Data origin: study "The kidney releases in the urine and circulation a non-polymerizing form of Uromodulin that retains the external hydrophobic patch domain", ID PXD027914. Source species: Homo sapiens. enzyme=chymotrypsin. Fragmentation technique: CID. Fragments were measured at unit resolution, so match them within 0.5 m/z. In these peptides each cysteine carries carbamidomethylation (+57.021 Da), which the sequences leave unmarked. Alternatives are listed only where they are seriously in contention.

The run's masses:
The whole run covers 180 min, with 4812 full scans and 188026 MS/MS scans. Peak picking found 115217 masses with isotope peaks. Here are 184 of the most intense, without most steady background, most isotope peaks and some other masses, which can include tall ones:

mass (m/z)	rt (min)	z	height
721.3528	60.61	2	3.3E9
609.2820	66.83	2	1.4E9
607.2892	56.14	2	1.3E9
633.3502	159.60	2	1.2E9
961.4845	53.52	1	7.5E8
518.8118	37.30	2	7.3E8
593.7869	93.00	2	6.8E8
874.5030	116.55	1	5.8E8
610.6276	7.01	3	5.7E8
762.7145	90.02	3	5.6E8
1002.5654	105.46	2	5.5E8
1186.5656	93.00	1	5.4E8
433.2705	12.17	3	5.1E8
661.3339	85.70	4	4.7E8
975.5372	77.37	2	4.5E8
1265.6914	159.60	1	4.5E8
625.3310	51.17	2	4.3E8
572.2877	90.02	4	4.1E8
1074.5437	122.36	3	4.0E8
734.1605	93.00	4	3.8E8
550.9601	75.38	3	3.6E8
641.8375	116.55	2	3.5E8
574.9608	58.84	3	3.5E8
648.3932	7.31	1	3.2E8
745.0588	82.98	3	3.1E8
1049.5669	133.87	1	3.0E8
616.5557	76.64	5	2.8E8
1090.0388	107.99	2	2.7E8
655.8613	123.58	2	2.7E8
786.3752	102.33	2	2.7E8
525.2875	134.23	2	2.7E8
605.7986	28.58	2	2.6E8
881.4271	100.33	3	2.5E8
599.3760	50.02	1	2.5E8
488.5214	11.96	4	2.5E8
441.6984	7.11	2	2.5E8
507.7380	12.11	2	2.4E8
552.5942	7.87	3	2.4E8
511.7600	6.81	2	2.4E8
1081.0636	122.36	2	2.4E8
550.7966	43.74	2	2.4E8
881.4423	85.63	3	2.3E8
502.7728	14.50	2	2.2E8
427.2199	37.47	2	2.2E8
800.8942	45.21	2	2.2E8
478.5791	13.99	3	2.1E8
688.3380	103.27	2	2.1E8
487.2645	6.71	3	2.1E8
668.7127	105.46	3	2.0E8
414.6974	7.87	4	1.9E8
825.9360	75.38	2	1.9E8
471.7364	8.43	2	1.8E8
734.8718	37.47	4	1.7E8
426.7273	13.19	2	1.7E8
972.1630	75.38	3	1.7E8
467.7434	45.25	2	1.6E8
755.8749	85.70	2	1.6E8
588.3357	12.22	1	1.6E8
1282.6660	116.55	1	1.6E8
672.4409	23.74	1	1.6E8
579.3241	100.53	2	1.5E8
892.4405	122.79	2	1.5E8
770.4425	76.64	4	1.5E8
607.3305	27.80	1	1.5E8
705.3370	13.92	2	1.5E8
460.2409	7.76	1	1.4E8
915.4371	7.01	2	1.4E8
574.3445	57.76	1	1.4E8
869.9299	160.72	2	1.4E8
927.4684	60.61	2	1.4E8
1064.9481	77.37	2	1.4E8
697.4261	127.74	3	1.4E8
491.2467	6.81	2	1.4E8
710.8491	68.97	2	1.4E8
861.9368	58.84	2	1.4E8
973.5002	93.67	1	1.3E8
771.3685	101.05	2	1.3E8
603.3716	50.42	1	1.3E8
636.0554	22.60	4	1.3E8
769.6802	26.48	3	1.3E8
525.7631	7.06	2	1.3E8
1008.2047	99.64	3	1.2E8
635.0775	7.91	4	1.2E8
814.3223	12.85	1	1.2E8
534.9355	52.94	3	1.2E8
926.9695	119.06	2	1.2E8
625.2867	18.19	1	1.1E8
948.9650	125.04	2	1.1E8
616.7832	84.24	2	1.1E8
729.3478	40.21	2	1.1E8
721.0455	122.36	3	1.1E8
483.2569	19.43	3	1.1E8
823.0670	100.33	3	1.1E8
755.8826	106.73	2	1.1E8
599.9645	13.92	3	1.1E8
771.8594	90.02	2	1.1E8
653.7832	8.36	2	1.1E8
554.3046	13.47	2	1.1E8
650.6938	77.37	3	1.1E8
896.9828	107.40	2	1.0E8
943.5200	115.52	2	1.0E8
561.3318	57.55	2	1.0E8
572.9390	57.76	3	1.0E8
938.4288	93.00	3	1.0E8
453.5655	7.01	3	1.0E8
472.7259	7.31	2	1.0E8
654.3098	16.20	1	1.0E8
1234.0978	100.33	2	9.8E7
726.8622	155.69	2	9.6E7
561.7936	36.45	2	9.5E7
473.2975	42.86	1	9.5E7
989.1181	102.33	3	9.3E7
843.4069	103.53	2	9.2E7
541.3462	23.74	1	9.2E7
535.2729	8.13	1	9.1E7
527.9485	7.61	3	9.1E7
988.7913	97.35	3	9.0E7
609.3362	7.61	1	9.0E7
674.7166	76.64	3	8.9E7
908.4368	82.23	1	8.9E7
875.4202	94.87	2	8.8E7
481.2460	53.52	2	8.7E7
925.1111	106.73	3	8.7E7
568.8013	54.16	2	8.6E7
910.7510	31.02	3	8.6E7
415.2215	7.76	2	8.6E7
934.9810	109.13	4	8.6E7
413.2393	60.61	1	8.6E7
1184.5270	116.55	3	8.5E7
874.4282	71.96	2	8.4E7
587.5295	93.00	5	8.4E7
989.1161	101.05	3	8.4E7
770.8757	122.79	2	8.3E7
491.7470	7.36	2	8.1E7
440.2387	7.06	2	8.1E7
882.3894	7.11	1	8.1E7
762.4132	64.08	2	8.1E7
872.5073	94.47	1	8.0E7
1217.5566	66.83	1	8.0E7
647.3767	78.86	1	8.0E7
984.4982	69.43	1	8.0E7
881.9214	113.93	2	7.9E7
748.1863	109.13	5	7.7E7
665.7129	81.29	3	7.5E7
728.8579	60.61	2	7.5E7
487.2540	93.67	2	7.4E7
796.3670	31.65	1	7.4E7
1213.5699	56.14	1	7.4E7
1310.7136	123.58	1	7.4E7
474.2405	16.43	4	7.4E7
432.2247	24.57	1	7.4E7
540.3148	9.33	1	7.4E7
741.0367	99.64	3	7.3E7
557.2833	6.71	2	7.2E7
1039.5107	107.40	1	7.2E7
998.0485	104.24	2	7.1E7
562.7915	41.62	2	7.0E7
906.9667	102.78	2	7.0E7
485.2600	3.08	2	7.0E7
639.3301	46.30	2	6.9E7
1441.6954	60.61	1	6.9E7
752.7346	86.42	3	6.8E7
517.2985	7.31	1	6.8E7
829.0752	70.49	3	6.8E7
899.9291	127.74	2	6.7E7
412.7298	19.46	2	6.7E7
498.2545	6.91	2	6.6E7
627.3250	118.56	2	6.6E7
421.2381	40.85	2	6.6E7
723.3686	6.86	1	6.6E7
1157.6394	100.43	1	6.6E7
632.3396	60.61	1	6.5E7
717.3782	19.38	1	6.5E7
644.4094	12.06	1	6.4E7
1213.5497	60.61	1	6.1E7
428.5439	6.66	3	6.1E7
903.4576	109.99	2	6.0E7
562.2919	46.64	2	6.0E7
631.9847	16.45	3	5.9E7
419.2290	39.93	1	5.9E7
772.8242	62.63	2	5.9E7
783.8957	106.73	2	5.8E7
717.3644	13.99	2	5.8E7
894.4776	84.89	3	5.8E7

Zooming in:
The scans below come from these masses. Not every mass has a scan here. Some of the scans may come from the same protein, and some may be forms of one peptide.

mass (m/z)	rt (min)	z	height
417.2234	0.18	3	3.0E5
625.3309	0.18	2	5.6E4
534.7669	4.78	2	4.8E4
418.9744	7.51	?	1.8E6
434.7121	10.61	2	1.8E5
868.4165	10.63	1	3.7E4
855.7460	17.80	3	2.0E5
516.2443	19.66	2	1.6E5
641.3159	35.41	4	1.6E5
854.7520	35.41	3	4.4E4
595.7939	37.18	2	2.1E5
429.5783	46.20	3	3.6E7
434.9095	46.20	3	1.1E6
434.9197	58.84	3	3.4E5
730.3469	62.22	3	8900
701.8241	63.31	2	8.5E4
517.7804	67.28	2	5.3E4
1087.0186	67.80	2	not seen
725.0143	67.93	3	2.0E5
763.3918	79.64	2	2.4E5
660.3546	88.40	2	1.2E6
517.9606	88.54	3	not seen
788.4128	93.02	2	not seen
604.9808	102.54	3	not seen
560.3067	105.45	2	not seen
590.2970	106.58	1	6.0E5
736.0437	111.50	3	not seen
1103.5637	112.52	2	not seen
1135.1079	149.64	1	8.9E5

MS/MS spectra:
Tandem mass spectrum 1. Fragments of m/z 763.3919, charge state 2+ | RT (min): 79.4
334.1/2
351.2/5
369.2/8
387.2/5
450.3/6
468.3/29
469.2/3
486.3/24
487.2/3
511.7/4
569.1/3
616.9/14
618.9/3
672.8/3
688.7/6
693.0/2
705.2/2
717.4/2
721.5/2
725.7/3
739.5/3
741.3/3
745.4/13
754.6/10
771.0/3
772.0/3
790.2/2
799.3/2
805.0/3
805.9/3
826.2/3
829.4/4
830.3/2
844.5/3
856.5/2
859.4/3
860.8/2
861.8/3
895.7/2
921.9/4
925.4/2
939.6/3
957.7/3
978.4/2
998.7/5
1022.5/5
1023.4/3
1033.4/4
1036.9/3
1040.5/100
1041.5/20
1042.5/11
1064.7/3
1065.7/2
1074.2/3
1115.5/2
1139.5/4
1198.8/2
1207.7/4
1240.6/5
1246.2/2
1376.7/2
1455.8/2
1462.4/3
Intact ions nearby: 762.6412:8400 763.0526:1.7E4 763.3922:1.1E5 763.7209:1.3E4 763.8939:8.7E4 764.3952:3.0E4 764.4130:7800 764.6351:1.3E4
Candidate peptides:
1. SVVTVPSSSLGTQTY | near certain
Source protein: Immunoglobulin gamma-1 heavy chain (P0DOX5) (or a close relative)
Ion assignments: y10 at 1040.5; b5-H2O at 468.3; b5 at 486.3; y10 isotope at 1041.5; prec-H2O^2 at 754.6; b4-H2O at 369.2; y10-H2O at 1022.5; y12 at 1240.6; b4 at 387.2; y11 at 1139.5; b8-H2O at 739.5; b5 isotope at 487.2; b9 at 844.5; b5-H2O isotope at 469.2; y5 at 569.1; y9-H2O at 925.4; y8 at 856.5; b12 at 1115.5

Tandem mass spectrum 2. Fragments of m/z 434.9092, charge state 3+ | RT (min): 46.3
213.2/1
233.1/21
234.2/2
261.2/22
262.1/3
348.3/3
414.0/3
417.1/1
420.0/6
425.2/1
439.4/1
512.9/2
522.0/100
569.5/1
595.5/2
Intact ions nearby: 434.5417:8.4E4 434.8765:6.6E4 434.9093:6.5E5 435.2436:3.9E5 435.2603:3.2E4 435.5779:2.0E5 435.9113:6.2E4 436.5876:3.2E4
Candidate peptides:
1. IFPPKPKDTLM[+15.9949] | toss-up
2. LFPPKPKDTLM[+15.9949] | toss-up
The sequence fits with Ile and with Leu.
Source protein: Immunoglobulin gamma-1 heavy chain (P0DOX5) (or a close relative)
Ion assignments (best match): y9^2 at 522.0; b2 at 261.2; a2 at 233.1; y9^3 at 348.3

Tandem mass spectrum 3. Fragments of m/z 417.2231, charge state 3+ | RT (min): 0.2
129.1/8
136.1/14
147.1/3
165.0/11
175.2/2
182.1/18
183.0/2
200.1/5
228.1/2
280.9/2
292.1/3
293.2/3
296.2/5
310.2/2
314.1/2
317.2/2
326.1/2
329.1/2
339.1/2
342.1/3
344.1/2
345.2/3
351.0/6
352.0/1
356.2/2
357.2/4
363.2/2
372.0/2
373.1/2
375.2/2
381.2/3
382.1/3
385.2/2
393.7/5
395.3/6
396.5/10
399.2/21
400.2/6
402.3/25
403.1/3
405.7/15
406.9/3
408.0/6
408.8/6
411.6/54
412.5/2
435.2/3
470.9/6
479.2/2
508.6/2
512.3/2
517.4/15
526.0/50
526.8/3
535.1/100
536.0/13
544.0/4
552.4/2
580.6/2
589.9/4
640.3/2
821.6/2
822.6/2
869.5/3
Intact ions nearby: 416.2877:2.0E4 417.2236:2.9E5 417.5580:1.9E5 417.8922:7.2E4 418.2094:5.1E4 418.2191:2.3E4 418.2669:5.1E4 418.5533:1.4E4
Candidate peptides:
1. AKTKPREEQY | near certain
Source protein: Immunoglobulin gamma-1 heavy chain (P0DOX5) (or a close relative)
Ion assignments: b9^2 at 535.1; y8^2 at 526.0; y6-H2O^2 at 402.3; y1 at 182.1; immonium Y at 136.1; y1-NH3 at 165.0; b8^2 at 470.9; b2 at 200.1; y9^2 at 589.9; y2-H2O at 292.1; y2 at 310.2

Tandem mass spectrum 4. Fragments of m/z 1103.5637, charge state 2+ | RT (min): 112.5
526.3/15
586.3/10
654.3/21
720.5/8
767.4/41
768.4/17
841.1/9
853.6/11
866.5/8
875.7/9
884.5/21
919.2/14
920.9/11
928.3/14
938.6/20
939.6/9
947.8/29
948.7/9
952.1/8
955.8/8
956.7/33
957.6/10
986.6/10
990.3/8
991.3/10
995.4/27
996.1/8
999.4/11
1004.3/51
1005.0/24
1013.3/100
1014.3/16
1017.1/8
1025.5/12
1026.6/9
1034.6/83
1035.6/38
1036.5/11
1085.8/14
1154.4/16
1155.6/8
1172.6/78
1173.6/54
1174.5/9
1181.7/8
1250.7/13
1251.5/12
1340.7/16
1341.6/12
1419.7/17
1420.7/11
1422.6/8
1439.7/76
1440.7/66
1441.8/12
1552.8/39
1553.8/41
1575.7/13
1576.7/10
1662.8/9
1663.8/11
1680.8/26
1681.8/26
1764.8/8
Candidate peptides:
1. NSGALTSGVHTFPAVLQSSGLY | near certain
Source protein: Immunoglobulin gamma-1 heavy chain (P0DOX5) (or a close relative)
Ion assignments: b21^2 at 1013.3; y10 at 1034.6; b12 at 1172.6; b15 at 1439.7; b15 isotope at 1440.7; b12 isotope at 1173.6; b16 isotope at 1553.8; y7 at 767.4; b16 at 1552.8; y10 isotope at 1035.6; b20^2 at 956.7; b17 at 1680.8; b17 isotope at 1681.8; b18^2 at 884.5; y6 at 654.3; y13 at 1419.7; y7 isotope at 768.4; b14 at 1340.7; y5 or b6-H2O at 526.3; y15 at 1575.7; b11 at 1025.5; b14 isotope at 1341.6; y13 isotope at 1420.7; b17-NH3 at 1663.8; y15 isotope at 1576.7; y16 at 1662.8; b17^2 at 841.1; b11 isotope at 1026.6; b15^2 at 720.5; b15-NH3 at 1422.6; y11 at 1181.7; y8 at 866.5

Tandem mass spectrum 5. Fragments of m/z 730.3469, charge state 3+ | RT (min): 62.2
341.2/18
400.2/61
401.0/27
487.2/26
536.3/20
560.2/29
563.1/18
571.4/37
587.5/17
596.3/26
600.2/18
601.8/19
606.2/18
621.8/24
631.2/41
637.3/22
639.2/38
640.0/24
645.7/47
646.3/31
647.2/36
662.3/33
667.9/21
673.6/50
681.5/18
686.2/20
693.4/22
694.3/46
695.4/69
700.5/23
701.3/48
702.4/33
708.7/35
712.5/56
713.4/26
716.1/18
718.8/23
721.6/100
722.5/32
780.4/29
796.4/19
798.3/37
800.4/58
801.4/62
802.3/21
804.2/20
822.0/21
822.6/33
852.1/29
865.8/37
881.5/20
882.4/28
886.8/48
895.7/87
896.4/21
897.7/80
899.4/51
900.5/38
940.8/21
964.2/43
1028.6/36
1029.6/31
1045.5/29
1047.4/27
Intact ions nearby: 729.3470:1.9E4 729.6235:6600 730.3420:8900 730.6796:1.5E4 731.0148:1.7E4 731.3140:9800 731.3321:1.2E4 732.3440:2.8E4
Candidate peptides:
1. M[+15.9949]ISRTPEVTCVVVDVSHED | near certain
Source protein: Immunoglobulin gamma-1 heavy chain (P0DOX5) (or a close relative)
Ion assignments: b16^2 at 895.7; b12^2 at 695.4; y3 at 400.2; y7 at 800.4; y8 at 899.4; y6 at 701.3; b11^2 at 645.7; b17^2 at 964.2; b18^2 at 1028.6; b15^2 at 852.1; b10^2 at 596.3; y4 at 487.2; y18^3 at 681.5; b10-H2O^2 or b5-H2O at 587.5

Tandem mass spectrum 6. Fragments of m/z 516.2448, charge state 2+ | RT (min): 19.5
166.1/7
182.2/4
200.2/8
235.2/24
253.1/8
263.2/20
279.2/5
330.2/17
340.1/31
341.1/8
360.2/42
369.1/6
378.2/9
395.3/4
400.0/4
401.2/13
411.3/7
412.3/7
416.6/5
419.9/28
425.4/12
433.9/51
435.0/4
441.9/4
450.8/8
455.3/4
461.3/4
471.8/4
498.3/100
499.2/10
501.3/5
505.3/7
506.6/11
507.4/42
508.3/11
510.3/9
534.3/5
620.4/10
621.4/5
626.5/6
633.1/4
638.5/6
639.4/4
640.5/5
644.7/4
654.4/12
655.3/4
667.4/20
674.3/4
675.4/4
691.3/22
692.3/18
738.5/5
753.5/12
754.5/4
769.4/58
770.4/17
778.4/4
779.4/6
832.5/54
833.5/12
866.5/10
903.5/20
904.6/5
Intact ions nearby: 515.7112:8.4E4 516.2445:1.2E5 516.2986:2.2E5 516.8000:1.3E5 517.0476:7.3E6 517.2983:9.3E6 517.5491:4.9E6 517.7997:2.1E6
Candidate peptides:
1. YVDGVEVHN | near certain
Source protein: Immunoglobulin gamma-1 heavy chain (P0DOX5) (or a close relative)
Ion assignments: y4 at 498.3; y7 at 769.4; b3-H2O at 360.2; prec-H2O^2 at 507.4; a2 at 235.2; b2 at 263.2; y7 isotope at 770.4; y6 at 654.4; y4 isotope at 499.2; b3 at 378.2; y2-NH3 at 253.1; y3 at 369.1; b5 at 534.3; y6 isotope at 655.3

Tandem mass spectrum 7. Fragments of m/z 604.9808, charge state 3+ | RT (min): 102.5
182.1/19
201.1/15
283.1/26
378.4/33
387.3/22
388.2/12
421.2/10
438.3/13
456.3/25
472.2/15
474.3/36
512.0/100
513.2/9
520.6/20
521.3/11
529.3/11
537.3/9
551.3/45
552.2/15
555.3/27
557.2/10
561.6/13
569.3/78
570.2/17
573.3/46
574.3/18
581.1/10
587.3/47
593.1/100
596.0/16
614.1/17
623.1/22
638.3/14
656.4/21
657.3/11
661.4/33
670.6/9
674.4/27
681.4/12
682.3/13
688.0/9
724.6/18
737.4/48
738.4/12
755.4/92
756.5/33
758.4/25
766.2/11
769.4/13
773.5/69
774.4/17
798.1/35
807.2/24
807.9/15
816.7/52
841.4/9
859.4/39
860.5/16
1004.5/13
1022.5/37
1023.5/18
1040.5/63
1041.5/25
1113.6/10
Against scan 1, the neutral mass is about 287.15 Da heavier. Recurring here: scan 1's y5 and y10. Shifted by that mass: that scan's b4 to 674.4 (b7 here), b5 to 773.5 (b8 here).
Candidate peptides:
1. SLSSVVTVPSSSLGTQTY | near certain
Source protein: Immunoglobulin gamma-1 heavy chain (P0DOX5) (or a close relative)
Ion assignments: b8-H2O at 755.4; y5 at 569.3; b8 at 773.5; y10 at 1040.5; b17^2 at 816.7; b6 at 573.3; b5 at 474.3; b8-H2O isotope at 756.5; b6-H2O at 555.3; b7 at 674.4; y2 at 283.1; b5-H2O at 456.3; y10 isotope at 1041.5; b13^2 at 623.1; b7-H2O at 656.4; y1 at 182.1; b6 isotope at 574.3; y5 isotope at 570.2; b8 isotope at 774.4; b2 at 201.1; y7 at 769.4; y6 at 682.3; b16^2 at 766.2; b7-H2O isotope at 657.3; b12-H2O at 1113.6

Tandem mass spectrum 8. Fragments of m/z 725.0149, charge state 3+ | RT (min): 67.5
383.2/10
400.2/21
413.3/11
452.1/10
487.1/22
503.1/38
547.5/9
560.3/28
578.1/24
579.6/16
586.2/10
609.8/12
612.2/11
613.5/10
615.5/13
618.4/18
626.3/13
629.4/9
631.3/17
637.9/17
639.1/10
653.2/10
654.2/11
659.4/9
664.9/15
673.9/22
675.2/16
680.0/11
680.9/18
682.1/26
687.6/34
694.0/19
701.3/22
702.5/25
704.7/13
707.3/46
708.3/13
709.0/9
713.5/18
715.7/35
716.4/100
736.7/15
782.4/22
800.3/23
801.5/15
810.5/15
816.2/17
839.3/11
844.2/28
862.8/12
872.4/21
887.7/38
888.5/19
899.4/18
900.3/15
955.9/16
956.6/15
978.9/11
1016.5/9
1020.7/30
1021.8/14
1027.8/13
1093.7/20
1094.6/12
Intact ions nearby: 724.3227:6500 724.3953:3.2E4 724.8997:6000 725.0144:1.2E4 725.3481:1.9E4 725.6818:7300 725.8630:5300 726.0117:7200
Relative to scan 5, this peptide measures about 16.00 Da lighter. Recurring here: that scan's y3, y4, y6, y7 and y8. Moved by the same mass, divided by the ion's charge: scan 5's b12^2 to 687.6, b15^2 to 844.2, b16^2 to 887.7, b18^2 to 1020.7.
Candidate peptides:
1. MISRTPEVTCVVVDVSHED | near certain
Source protein: Immunoglobulin gamma-1 heavy chain (P0DOX5) (or a close relative)
Ion assignments: b16^2 at 887.7; b12^2 at 687.6; b18^2 at 1020.7; b15^2 at 844.2; y7 at 800.3; y4 at 487.1; y6 at 701.3; y3 at 400.2; y8 at 899.4; y7 isotope at 801.5; y12^2 at 680.0; y5 at 586.2

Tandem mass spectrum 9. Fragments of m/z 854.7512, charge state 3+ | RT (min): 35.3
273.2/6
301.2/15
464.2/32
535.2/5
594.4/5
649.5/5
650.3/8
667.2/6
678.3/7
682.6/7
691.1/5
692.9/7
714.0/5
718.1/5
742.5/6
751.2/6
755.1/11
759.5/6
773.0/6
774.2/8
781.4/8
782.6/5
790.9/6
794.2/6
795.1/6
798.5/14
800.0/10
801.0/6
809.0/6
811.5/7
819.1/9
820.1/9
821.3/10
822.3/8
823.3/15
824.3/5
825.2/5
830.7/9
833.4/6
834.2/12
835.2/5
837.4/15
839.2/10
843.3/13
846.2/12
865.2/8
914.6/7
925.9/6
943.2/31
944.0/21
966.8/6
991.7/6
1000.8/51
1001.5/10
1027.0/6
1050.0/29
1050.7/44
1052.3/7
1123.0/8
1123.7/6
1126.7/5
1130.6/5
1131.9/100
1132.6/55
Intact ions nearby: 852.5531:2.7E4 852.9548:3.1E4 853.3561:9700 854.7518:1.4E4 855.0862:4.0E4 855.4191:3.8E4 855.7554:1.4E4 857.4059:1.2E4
Candidate peptides:
1. NWYVDGVEVHNAKTKPREEQY | near certain
Source protein: Immunoglobulin gamma-1 heavy chain (P0DOX5) (or a close relative)
Ion assignments: y19^2 at 1131.9; y17^2 at 1000.8; b3 at 464.2; y16^2 at 943.2; y18^2 at 1050.0; b2 at 301.2; b14-H2O^2 at 798.5; b7 at 834.2; y19^3 at 755.1; y6 at 821.3; y19-NH3^2 or y19-H2O^2 at 1123.0; a5 at 650.3; y14^2 at 865.2; y15^2 at 914.6; b12^2 at 692.9; b5 at 678.3; y11^2 at 682.6; a2 at 273.2; b7 isotope at 835.2

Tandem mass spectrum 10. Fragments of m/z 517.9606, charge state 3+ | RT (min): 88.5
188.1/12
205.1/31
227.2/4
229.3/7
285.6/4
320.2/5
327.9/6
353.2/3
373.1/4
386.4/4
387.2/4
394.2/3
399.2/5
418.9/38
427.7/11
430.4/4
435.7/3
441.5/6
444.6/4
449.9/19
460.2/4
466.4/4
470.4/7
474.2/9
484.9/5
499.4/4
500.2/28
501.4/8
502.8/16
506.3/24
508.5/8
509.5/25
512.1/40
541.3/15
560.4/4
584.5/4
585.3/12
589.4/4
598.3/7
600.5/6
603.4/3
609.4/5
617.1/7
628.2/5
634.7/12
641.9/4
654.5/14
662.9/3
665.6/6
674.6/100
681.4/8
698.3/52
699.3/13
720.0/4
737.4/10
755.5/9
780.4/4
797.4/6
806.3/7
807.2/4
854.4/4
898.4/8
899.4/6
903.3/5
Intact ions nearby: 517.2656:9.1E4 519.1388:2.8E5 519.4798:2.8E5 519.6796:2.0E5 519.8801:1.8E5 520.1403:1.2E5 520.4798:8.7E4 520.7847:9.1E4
Candidate peptides:
1. RVVSVLTVLHQDW | near certain
Source protein: Immunoglobulin gamma-1 heavy chain (P0DOX5) (or a close relative)
Ion assignments: b12^2 at 674.6; y5 at 698.3; prec-H2O^3 at 512.1; b8-H2O^2 at 418.9; y1 at 205.1; y8^2 at 506.3; y7^2 at 449.9; b5 at 541.3; b6 at 654.5; y5 isotope at 699.3; y4 at 585.3; y1-NH3 at 188.1; b8^2 at 427.7; b7-H2O at 737.4; b7 at 755.5; y7 at 898.4; y5-NH3 at 681.4; y6 at 797.4; y7 isotope at 899.4; y2 at 320.2; y6^2 at 399.2

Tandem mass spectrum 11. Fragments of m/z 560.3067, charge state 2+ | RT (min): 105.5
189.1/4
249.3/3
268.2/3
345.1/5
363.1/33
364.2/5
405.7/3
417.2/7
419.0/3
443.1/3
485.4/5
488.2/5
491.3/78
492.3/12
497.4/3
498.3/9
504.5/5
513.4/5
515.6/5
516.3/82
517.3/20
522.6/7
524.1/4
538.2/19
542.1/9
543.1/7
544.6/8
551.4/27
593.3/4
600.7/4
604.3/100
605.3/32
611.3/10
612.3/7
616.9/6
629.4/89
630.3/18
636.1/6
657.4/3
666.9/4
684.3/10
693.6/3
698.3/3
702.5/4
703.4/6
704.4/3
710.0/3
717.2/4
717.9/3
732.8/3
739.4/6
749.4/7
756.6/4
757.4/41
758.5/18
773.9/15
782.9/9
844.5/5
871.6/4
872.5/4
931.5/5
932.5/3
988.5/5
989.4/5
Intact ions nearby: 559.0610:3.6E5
Candidate peptides:
1. TFPAVLQSSGL | near certain
Source protein: Immunoglobulin gamma-1 heavy chain (P0DOX5) (or a close relative)
Ion assignments: y6 at 604.3; b6 at 629.4; b5 at 516.3; y5 at 491.3; b7 at 757.4; y4 at 363.1; y6 isotope at 605.3; prec-H2O^2 at 551.4; b5 isotope at 517.3; b7 isotope at 758.5; b6 isotope at 630.3; y5 isotope at 492.3; b6-H2O at 611.3; b5-H2O at 498.3; b4 at 417.2; y7 at 703.4; b7-H2O at 739.4; y4-H2O at 345.1; b10 at 988.5; b9 at 931.5; b8 at 844.5; y4 isotope at 364.2; y2 at 189.1; y9 at 871.6; b2 at 249.3; b9 isotope at 932.5; y7 isotope at 704.4

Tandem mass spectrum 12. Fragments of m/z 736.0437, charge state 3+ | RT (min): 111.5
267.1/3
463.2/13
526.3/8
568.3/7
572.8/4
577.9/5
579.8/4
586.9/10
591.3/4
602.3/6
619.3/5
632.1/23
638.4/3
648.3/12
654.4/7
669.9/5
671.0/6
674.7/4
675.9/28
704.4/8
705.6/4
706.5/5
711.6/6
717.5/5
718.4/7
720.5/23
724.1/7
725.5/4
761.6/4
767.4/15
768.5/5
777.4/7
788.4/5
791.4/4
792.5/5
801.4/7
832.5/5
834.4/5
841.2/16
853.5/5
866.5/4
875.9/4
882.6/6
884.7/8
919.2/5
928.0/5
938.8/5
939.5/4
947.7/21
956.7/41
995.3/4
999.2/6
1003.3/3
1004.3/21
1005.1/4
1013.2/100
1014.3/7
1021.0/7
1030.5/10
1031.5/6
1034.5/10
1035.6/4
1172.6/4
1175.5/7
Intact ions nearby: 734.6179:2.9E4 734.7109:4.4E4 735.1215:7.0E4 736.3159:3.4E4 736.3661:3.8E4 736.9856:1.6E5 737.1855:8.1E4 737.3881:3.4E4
Same neutral mass as scan 4, in a different charge state. The peaks in common include scan 4's b17^2, b18^2, b20^2, b21^2, y6, y7, y8 and y10.
Candidate peptides:
1. NSGALTSGVHTFPAVLQSSGLY | near certain
Source protein: Immunoglobulin gamma-1 heavy chain (P0DOX5) (or a close relative)
Ion assignments: b21^2 at 1013.2; b20^2 at 956.7; b15^2 at 720.5; b20-H2O^2 at 947.7; b21-H2O^2 at 1004.3; b17^2 at 841.2; y7 at 767.4; b10^2 at 463.2; y10 at 1034.5; b12^2 at 586.9; b18^2 at 884.7; y6 at 654.4; y17^2 at 882.6; b14^2 at 671.0; b19^2 at 928.0; y7 isotope at 768.5; y8 at 866.5; b12 at 1172.6; y10 isotope at 1035.6

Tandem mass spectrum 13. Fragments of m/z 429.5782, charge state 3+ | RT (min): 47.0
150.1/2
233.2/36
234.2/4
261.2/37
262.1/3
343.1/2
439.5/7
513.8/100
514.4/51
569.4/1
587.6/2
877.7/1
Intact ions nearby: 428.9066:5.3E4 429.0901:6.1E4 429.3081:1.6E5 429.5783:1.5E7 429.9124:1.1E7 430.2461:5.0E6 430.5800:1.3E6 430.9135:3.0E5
Candidate peptides:
1. IFPPKPKDTLM | toss-up
2. LFPPKPKDTLM | toss-up
The sequence fits with Ile and with Leu.
Source protein: Immunoglobulin gamma-1 heavy chain (P0DOX5) (or a close relative)
Ion assignments (best match): y9^2 at 513.8; b2 at 261.2; a2 at 233.2; y1 at 150.1

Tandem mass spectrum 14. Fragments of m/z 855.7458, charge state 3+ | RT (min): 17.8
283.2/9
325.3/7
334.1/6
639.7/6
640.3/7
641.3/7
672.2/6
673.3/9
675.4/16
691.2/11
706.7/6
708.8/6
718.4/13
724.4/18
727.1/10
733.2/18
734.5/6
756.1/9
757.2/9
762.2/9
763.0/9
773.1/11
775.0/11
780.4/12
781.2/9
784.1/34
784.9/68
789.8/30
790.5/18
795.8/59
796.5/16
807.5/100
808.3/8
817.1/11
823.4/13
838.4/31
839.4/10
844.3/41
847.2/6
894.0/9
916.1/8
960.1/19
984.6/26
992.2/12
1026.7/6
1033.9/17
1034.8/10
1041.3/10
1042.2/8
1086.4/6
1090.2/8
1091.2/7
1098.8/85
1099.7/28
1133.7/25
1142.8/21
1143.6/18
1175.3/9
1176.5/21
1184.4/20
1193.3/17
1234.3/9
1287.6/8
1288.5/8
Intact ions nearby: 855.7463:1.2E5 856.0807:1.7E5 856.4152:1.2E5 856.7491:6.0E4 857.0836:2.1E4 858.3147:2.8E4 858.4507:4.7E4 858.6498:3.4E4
Candidate peptides:
1. VDGVEVHNAKTKPREEQ[+0.9840]YNSTY | toss-up
2. VDGVEVHNAKTKPREEQYN[+0.9840]STY | long shot
3. VDGVEVHN[+0.9840]AKTKPREEQYNSTY | long shot
The site of the modification is ambiguous.
Source protein: Immunoglobulin gamma-1 heavy chain (P0DOX5) (or a close relative), if the peptide is right
Ion assignments (best match): b19^2 at 1098.8; b21^3 at 795.8; y20^2 at 1176.5; b17^2 at 960.1; y17^2 at 1033.9; b7-H2O at 718.4; y2 at 283.2; y10 at 1287.6; y10 isotope at 1288.5; y11^2 at 708.8; b12^2 at 639.7

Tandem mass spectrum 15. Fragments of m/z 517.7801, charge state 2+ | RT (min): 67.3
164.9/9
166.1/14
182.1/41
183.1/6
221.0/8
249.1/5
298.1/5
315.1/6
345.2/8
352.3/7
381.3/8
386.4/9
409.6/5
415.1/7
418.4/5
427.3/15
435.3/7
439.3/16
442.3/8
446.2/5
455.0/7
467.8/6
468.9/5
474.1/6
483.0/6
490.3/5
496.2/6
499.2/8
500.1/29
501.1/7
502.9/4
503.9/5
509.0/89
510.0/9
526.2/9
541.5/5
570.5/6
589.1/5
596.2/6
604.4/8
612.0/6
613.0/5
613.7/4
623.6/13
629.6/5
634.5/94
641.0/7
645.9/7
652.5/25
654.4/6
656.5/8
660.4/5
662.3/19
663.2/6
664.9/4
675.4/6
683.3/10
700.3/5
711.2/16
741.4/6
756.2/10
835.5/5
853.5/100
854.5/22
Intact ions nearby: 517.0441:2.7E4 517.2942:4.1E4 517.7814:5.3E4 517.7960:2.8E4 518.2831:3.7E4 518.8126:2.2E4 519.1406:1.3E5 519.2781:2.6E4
Candidate peptides:
1. PAVLQSSGLY | near certain
Source protein: Immunoglobulin gamma-1 heavy chain (P0DOX5) (or a close relative)
Ion assignments: b9 at 853.5; prec-H2O^2 at 509.0; y1 at 182.1; b9 isotope at 854.5; y4 at 439.3; b7 at 683.3; y5 at 526.2; b4 at 381.3; y3 at 352.3; b6 at 596.2; y6 at 654.4; b9-H2O at 835.5

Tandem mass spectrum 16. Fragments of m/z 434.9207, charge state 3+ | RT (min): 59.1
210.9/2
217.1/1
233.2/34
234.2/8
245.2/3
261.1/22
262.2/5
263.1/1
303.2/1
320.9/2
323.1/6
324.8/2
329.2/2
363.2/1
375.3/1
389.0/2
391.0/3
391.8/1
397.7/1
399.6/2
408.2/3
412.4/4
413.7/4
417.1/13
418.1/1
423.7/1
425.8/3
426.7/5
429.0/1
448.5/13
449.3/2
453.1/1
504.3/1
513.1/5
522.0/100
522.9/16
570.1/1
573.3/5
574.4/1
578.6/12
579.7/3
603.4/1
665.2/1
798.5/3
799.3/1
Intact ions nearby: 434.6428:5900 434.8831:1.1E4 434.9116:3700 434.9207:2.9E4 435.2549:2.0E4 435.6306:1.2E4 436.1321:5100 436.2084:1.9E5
Candidate peptides:
1. FLFPPKPKDTL | toss-up
2. FIFPPKPKDTL | toss-up
The sequence fits with Ile and with Leu.
Source protein: Immunoglobulin gamma-1 heavy chain (P0DOX5) (or a close relative)
Ion assignments (best match): y9^2 at 522.0; y2 at 233.2; b2 at 261.1; y8^2 at 448.5; y10^2 at 578.6; y5 at 573.3; y7 at 798.5; b3 at 408.2; y5 isotope at 574.4; y7 isotope at 799.3

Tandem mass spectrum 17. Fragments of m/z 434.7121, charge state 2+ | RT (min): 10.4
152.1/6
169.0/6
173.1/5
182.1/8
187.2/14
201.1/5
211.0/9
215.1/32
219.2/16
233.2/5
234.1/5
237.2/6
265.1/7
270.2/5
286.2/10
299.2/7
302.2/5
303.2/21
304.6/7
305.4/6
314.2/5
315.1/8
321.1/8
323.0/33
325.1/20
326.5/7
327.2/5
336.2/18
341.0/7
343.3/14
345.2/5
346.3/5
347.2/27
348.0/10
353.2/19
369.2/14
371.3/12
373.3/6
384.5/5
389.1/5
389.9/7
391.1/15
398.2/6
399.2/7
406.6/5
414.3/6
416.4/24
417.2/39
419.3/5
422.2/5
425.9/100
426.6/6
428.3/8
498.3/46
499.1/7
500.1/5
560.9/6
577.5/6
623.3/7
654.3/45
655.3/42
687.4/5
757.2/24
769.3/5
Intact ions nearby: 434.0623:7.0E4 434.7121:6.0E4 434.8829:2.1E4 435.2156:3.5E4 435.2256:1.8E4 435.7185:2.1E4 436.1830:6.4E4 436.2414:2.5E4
Compared with scan 6, this peptide measures about 163.07 Da lighter. Shared peaks include that scan's y3, y4, y6 and y7. Moved by the same mass: scan 6's b3 to 215.1 (b2 here), b5 to 371.3 (b4 here).
Candidate peptides:
1. VDGVEVHN | near certain
Source protein: Immunoglobulin gamma-1 heavy chain (P0DOX5) (or a close relative)
Ion assignments: prec-H2O^2 at 425.9; y4 at 498.3; y6 at 654.3; b2 at 215.1; b4-H2O at 353.2; a2 at 187.2; a4 at 343.3; y3 at 369.2; b4 at 371.3; y4 isotope at 499.1; y2 at 270.2; y7 at 769.3

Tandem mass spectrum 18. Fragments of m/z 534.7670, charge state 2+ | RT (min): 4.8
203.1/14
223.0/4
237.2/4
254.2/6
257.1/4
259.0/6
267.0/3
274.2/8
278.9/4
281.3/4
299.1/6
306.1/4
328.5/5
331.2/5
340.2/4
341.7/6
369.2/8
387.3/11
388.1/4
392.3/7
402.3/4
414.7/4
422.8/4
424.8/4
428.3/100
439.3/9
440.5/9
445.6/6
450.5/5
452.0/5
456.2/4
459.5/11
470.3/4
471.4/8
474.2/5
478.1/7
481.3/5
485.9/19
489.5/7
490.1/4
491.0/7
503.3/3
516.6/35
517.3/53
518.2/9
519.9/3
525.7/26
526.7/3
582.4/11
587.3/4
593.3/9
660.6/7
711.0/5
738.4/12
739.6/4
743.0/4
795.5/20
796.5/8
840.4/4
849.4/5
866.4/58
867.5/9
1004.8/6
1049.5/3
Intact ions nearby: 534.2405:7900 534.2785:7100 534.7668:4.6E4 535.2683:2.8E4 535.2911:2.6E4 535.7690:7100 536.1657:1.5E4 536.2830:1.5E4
Candidate peptides:
1. ICNVNHKPS | near certain
Source protein: Immunoglobulin gamma-1 heavy chain (P0DOX5) (or a close relative)
Ion assignments: b7 at 866.4; prec-H2O^2 at 525.7; y7 at 795.5; y2 at 203.1; b6 at 738.4; y5 at 582.4; b7 isotope at 867.5; y7 isotope at 796.5; b2 at 274.2; y3 at 331.2; b7-NH3 at 849.4; b6 isotope at 739.6; b4-NH3 at 470.3

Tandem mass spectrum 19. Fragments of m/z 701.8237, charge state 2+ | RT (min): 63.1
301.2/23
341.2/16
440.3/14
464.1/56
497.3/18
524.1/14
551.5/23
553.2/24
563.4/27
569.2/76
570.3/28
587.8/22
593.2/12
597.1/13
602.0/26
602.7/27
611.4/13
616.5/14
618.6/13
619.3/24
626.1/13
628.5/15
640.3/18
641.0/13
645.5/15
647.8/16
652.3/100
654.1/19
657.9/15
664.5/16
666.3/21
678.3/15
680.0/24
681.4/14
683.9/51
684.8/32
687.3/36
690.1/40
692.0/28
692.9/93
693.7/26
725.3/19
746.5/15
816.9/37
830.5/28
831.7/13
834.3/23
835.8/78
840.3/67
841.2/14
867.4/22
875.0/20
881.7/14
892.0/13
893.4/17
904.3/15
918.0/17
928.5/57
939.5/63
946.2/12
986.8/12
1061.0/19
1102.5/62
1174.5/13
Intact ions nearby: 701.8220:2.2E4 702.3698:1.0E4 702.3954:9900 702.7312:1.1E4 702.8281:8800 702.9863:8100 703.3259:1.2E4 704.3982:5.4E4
Relative to scan 9, the neutral mass is about 1159.60 Da lighter. Recurring here: scan 9's b2, b3 and b5.
Candidate peptides:
1. NWYVDGVEVHNA | near certain
Source protein: Immunoglobulin gamma-1 heavy chain (P0DOX5) (or a close relative)
Ion assignments: prec-H2O^2 at 692.9; y5 at 569.2; y8 at 840.3; y9 at 939.5; y10 at 1102.5; b3 at 464.1; y5 isotope at 570.3; b4 at 563.4; b2 at 301.2; y7 at 725.3; y3 at 341.2; b5 at 678.3; y4 at 440.3; y8 isotope at 841.2

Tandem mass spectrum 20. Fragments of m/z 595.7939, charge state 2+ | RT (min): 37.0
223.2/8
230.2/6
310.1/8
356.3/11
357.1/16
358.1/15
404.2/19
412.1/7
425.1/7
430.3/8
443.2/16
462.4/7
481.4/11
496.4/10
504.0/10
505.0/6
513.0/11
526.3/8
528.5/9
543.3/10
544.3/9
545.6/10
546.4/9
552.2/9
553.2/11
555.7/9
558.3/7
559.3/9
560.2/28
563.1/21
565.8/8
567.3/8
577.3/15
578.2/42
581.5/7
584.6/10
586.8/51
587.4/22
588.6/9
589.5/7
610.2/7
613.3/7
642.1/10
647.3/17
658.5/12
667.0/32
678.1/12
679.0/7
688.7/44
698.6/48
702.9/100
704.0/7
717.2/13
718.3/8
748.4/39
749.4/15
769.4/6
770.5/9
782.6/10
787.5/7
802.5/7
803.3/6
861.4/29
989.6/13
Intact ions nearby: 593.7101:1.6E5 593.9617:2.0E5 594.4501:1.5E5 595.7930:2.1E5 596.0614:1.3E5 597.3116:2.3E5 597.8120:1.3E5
Relative to scan 4, this peptide measures about 1015.54 Da lighter. Shifted by that mass: scan 4's y13 to 404.2 (y3 here), y15 to 560.2 (y5 here), y16 to 647.3 (y6 here).
Candidate peptides:
1. NSGALTSGVHTF | near certain
Source protein: Immunoglobulin gamma-1 heavy chain (P0DOX5) (or a close relative)
Ion assignments: prec-H2O^2 at 586.8; y7 at 748.4; y8 at 861.4; y5 at 560.2; y3 at 404.2; y6 at 647.3; b5 at 443.2; y7 isotope at 749.4; y10 at 989.6; b6-H2O at 526.3; b7-H2O at 613.3; b5-H2O at 425.1; b9 at 787.5; b9-H2O at 769.4

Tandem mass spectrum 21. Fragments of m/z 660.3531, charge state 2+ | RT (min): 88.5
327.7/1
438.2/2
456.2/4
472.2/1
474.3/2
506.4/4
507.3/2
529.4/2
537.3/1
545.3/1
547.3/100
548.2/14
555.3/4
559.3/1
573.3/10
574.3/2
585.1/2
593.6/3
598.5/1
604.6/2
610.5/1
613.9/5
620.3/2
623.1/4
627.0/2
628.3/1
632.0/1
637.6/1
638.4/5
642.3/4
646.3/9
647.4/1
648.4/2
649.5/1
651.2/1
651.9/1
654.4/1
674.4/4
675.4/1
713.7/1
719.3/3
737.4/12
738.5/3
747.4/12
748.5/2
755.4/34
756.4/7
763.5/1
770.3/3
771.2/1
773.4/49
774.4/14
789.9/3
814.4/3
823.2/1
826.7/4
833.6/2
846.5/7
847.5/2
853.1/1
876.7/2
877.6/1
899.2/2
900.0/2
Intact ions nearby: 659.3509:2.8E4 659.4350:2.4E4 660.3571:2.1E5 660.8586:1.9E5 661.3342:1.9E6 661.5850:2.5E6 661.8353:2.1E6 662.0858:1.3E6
Compared with scan 7, the neutral mass is about 493.23 Da lighter. Shared peaks include that scan's b6, b7 and b8. Shifted by that mass: scan 7's y10 to 547.3 (y6 here).
Candidate peptides:
1. SLSSVVTVPSSSLG | very likely
Source protein: Immunoglobulin gamma-1 heavy chain (P0DOX5) (or a close relative)
Ion assignments: y6 at 547.3; b8 at 773.4; b8-H2O at 755.4; y6 isotope at 548.2; b8 isotope at 774.4; y8 at 747.4; b6 at 573.3; y7 at 646.3; b8-H2O isotope at 756.4; y9 at 846.5; b5-H2O at 456.2; b6-H2O at 555.3; b7 at 674.4; y6-H2O at 529.4; y8 isotope at 748.5; y9 isotope at 847.5; b6 isotope at 574.3; y7 isotope at 647.4; b7 isotope at 675.4

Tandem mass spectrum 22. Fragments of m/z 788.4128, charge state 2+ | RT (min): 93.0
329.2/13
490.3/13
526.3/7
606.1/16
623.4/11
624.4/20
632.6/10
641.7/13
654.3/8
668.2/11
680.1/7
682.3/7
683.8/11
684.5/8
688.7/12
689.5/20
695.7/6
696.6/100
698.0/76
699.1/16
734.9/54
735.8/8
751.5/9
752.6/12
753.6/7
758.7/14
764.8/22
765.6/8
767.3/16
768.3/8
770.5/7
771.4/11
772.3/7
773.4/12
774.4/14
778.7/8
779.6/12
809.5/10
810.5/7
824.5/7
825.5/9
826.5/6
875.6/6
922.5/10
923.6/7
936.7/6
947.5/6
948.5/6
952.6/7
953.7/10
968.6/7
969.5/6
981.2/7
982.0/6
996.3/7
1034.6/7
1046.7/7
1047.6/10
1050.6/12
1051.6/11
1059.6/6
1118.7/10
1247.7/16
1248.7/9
Relative to scan 15, this peptide measures about 541.27 Da heavier. Shared peaks include scan 15's y5 and y6. Moved by the same mass: that scan's b4 to 922.5 (b9 here).
Candidate peptides:
1. GVHTFPAVLQSSGLY | very likely
Source protein: Immunoglobulin gamma-1 heavy chain (P0DOX5) (or a close relative)
Ion assignments: b14^2 at 698.0; y7 at 767.3; b10 at 1050.6; prec-H2O^2 at 779.6; b10 isotope at 1051.6; b8 at 809.5; b9 at 922.5; y7 isotope at 768.3; y6 at 654.3; y10 at 1034.6; b9 isotope at 923.6; b8 isotope at 810.5; a7 at 682.3; y5 at 526.3

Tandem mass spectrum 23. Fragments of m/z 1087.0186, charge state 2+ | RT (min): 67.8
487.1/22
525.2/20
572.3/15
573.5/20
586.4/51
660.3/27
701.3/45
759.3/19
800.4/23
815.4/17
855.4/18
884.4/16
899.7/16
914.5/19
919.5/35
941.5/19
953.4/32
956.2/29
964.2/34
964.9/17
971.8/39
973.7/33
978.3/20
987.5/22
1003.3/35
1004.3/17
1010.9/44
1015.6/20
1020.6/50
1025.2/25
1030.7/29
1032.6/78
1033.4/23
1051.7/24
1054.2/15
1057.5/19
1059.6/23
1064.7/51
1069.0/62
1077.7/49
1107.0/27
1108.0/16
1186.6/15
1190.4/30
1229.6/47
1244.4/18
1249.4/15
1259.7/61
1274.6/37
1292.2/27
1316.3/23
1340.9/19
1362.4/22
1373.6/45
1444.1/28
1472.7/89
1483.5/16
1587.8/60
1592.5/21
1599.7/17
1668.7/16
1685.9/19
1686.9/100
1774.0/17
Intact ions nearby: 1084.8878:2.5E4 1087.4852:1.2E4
Same neutral mass as scan 8, at another charge and at about the same time. Recurring here: that scan's b18^2, y4, y5, y6 and y7.
Candidate peptides:
1. MISRTPEVTCVVVDVSHED | near certain
Source protein: Immunoglobulin gamma-1 heavy chain (P0DOX5) (or a close relative)
Ion assignments: b15 at 1686.9; b13 at 1472.7; y11 at 1259.7; b14 at 1587.8; y5 at 586.4; b18^2 at 1020.6; prec-H2O^2 at 1077.7; b12 at 1373.6; y6 at 701.3; b11 at 1274.6; b17^2 or y17-H2O^2 at 956.2; y7 at 800.4; y4 at 487.1; b9 at 1015.6; y15 at 1685.9; b8 at 914.5; b7 at 815.4; b16 at 1774.0; b5-NH3 at 572.3

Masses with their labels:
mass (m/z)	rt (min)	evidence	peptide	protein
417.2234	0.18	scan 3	AKTKPREEQY	Immunoglobulin gamma-1 heavy chain (P0DOX5) (or a close relative)
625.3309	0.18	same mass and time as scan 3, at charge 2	AKTKPREEQY	Immunoglobulin gamma-1 heavy chain (P0DOX5) (or a close relative)
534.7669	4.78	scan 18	ICNVNHKPS	Immunoglobulin gamma-1 heavy chain (P0DOX5) (or a close relative)
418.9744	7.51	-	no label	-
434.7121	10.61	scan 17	VDGVEVHN	Immunoglobulin gamma-1 heavy chain (P0DOX5) (or a close relative)
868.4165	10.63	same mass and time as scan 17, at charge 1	VDGVEVHN	Immunoglobulin gamma-1 heavy chain (P0DOX5) (or a close relative)
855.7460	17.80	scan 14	VDGVEVHNAKTKPREEQ[+0.9840]YNSTY (uncertain)	Immunoglobulin gamma-1 heavy chain (P0DOX5) (or a close relative), if the peptide is right
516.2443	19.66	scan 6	YVDGVEVHN	Immunoglobulin gamma-1 heavy chain (P0DOX5) (or a close relative)
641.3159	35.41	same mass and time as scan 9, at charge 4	NWYVDGVEVHNAKTKPREEQY	Immunoglobulin gamma-1 heavy chain (P0DOX5) (or a close relative)
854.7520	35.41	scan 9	NWYVDGVEVHNAKTKPREEQY	Immunoglobulin gamma-1 heavy chain (P0DOX5) (or a close relative)
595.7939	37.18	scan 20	NSGALTSGVHTF	Immunoglobulin gamma-1 heavy chain (P0DOX5) (or a close relative)
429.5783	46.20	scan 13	IFPPKPKDTLM (I or L uncertain)	Immunoglobulin gamma-1 heavy chain (P0DOX5) (or a close relative)
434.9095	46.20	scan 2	IFPPKPKDTLM[+15.9949] (I or L uncertain)	Immunoglobulin gamma-1 heavy chain (P0DOX5) (or a close relative)
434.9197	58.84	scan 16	FLFPPKPKDTL (I or L uncertain)	Immunoglobulin gamma-1 heavy chain (P0DOX5) (or a close relative)
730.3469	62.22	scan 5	M[+15.9949]ISRTPEVTCVVVDVSHED	Immunoglobulin gamma-1 heavy chain (P0DOX5) (or a close relative)
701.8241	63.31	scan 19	NWYVDGVEVHNA	Immunoglobulin gamma-1 heavy chain (P0DOX5) (or a close relative)
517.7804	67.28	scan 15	PAVLQSSGLY	Immunoglobulin gamma-1 heavy chain (P0DOX5) (or a close relative)
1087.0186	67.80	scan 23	MISRTPEVTCVVVDVSHED	Immunoglobulin gamma-1 heavy chain (P0DOX5) (or a close relative)
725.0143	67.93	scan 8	MISRTPEVTCVVVDVSHED	Immunoglobulin gamma-1 heavy chain (P0DOX5) (or a close relative)
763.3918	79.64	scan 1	SVVTVPSSSLGTQTY	Immunoglobulin gamma-1 heavy chain (P0DOX5) (or a close relative)
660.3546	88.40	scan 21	SLSSVVTVPSSSLG	Immunoglobulin gamma-1 heavy chain (P0DOX5) (or a close relative)
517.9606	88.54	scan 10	RVVSVLTVLHQDW	Immunoglobulin gamma-1 heavy chain (P0DOX5) (or a close relative)
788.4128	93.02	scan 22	GVHTFPAVLQSSGLY	Immunoglobulin gamma-1 heavy chain (P0DOX5) (or a close relative)
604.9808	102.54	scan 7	SLSSVVTVPSSSLGTQTY	Immunoglobulin gamma-1 heavy chain (P0DOX5) (or a close relative)
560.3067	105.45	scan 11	TFPAVLQSSGL	Immunoglobulin gamma-1 heavy chain (P0DOX5) (or a close relative)
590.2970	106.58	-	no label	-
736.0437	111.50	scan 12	NSGALTSGVHTFPAVLQSSGLY	Immunoglobulin gamma-1 heavy chain (P0DOX5) (or a close relative)
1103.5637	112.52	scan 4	NSGALTSGVHTFPAVLQSSGLY	Immunoglobulin gamma-1 heavy chain (P0DOX5) (or a close relative)
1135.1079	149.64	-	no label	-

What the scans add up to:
- Scans 1, 2, 3, 4, 5, 6, 7, 8, 9, 10, 11, 12, 13, 15, 16, 17, 18, 19, 20, 21, 22 and 23: 18 peptides of Immunoglobulin gamma-1 heavy chain (P0DOX5). These scans cover residues 161-209, 243-272, 278-298 and 303-315 of its 449 residues. Each could also come from a close relative. Scan 14 may belong here too.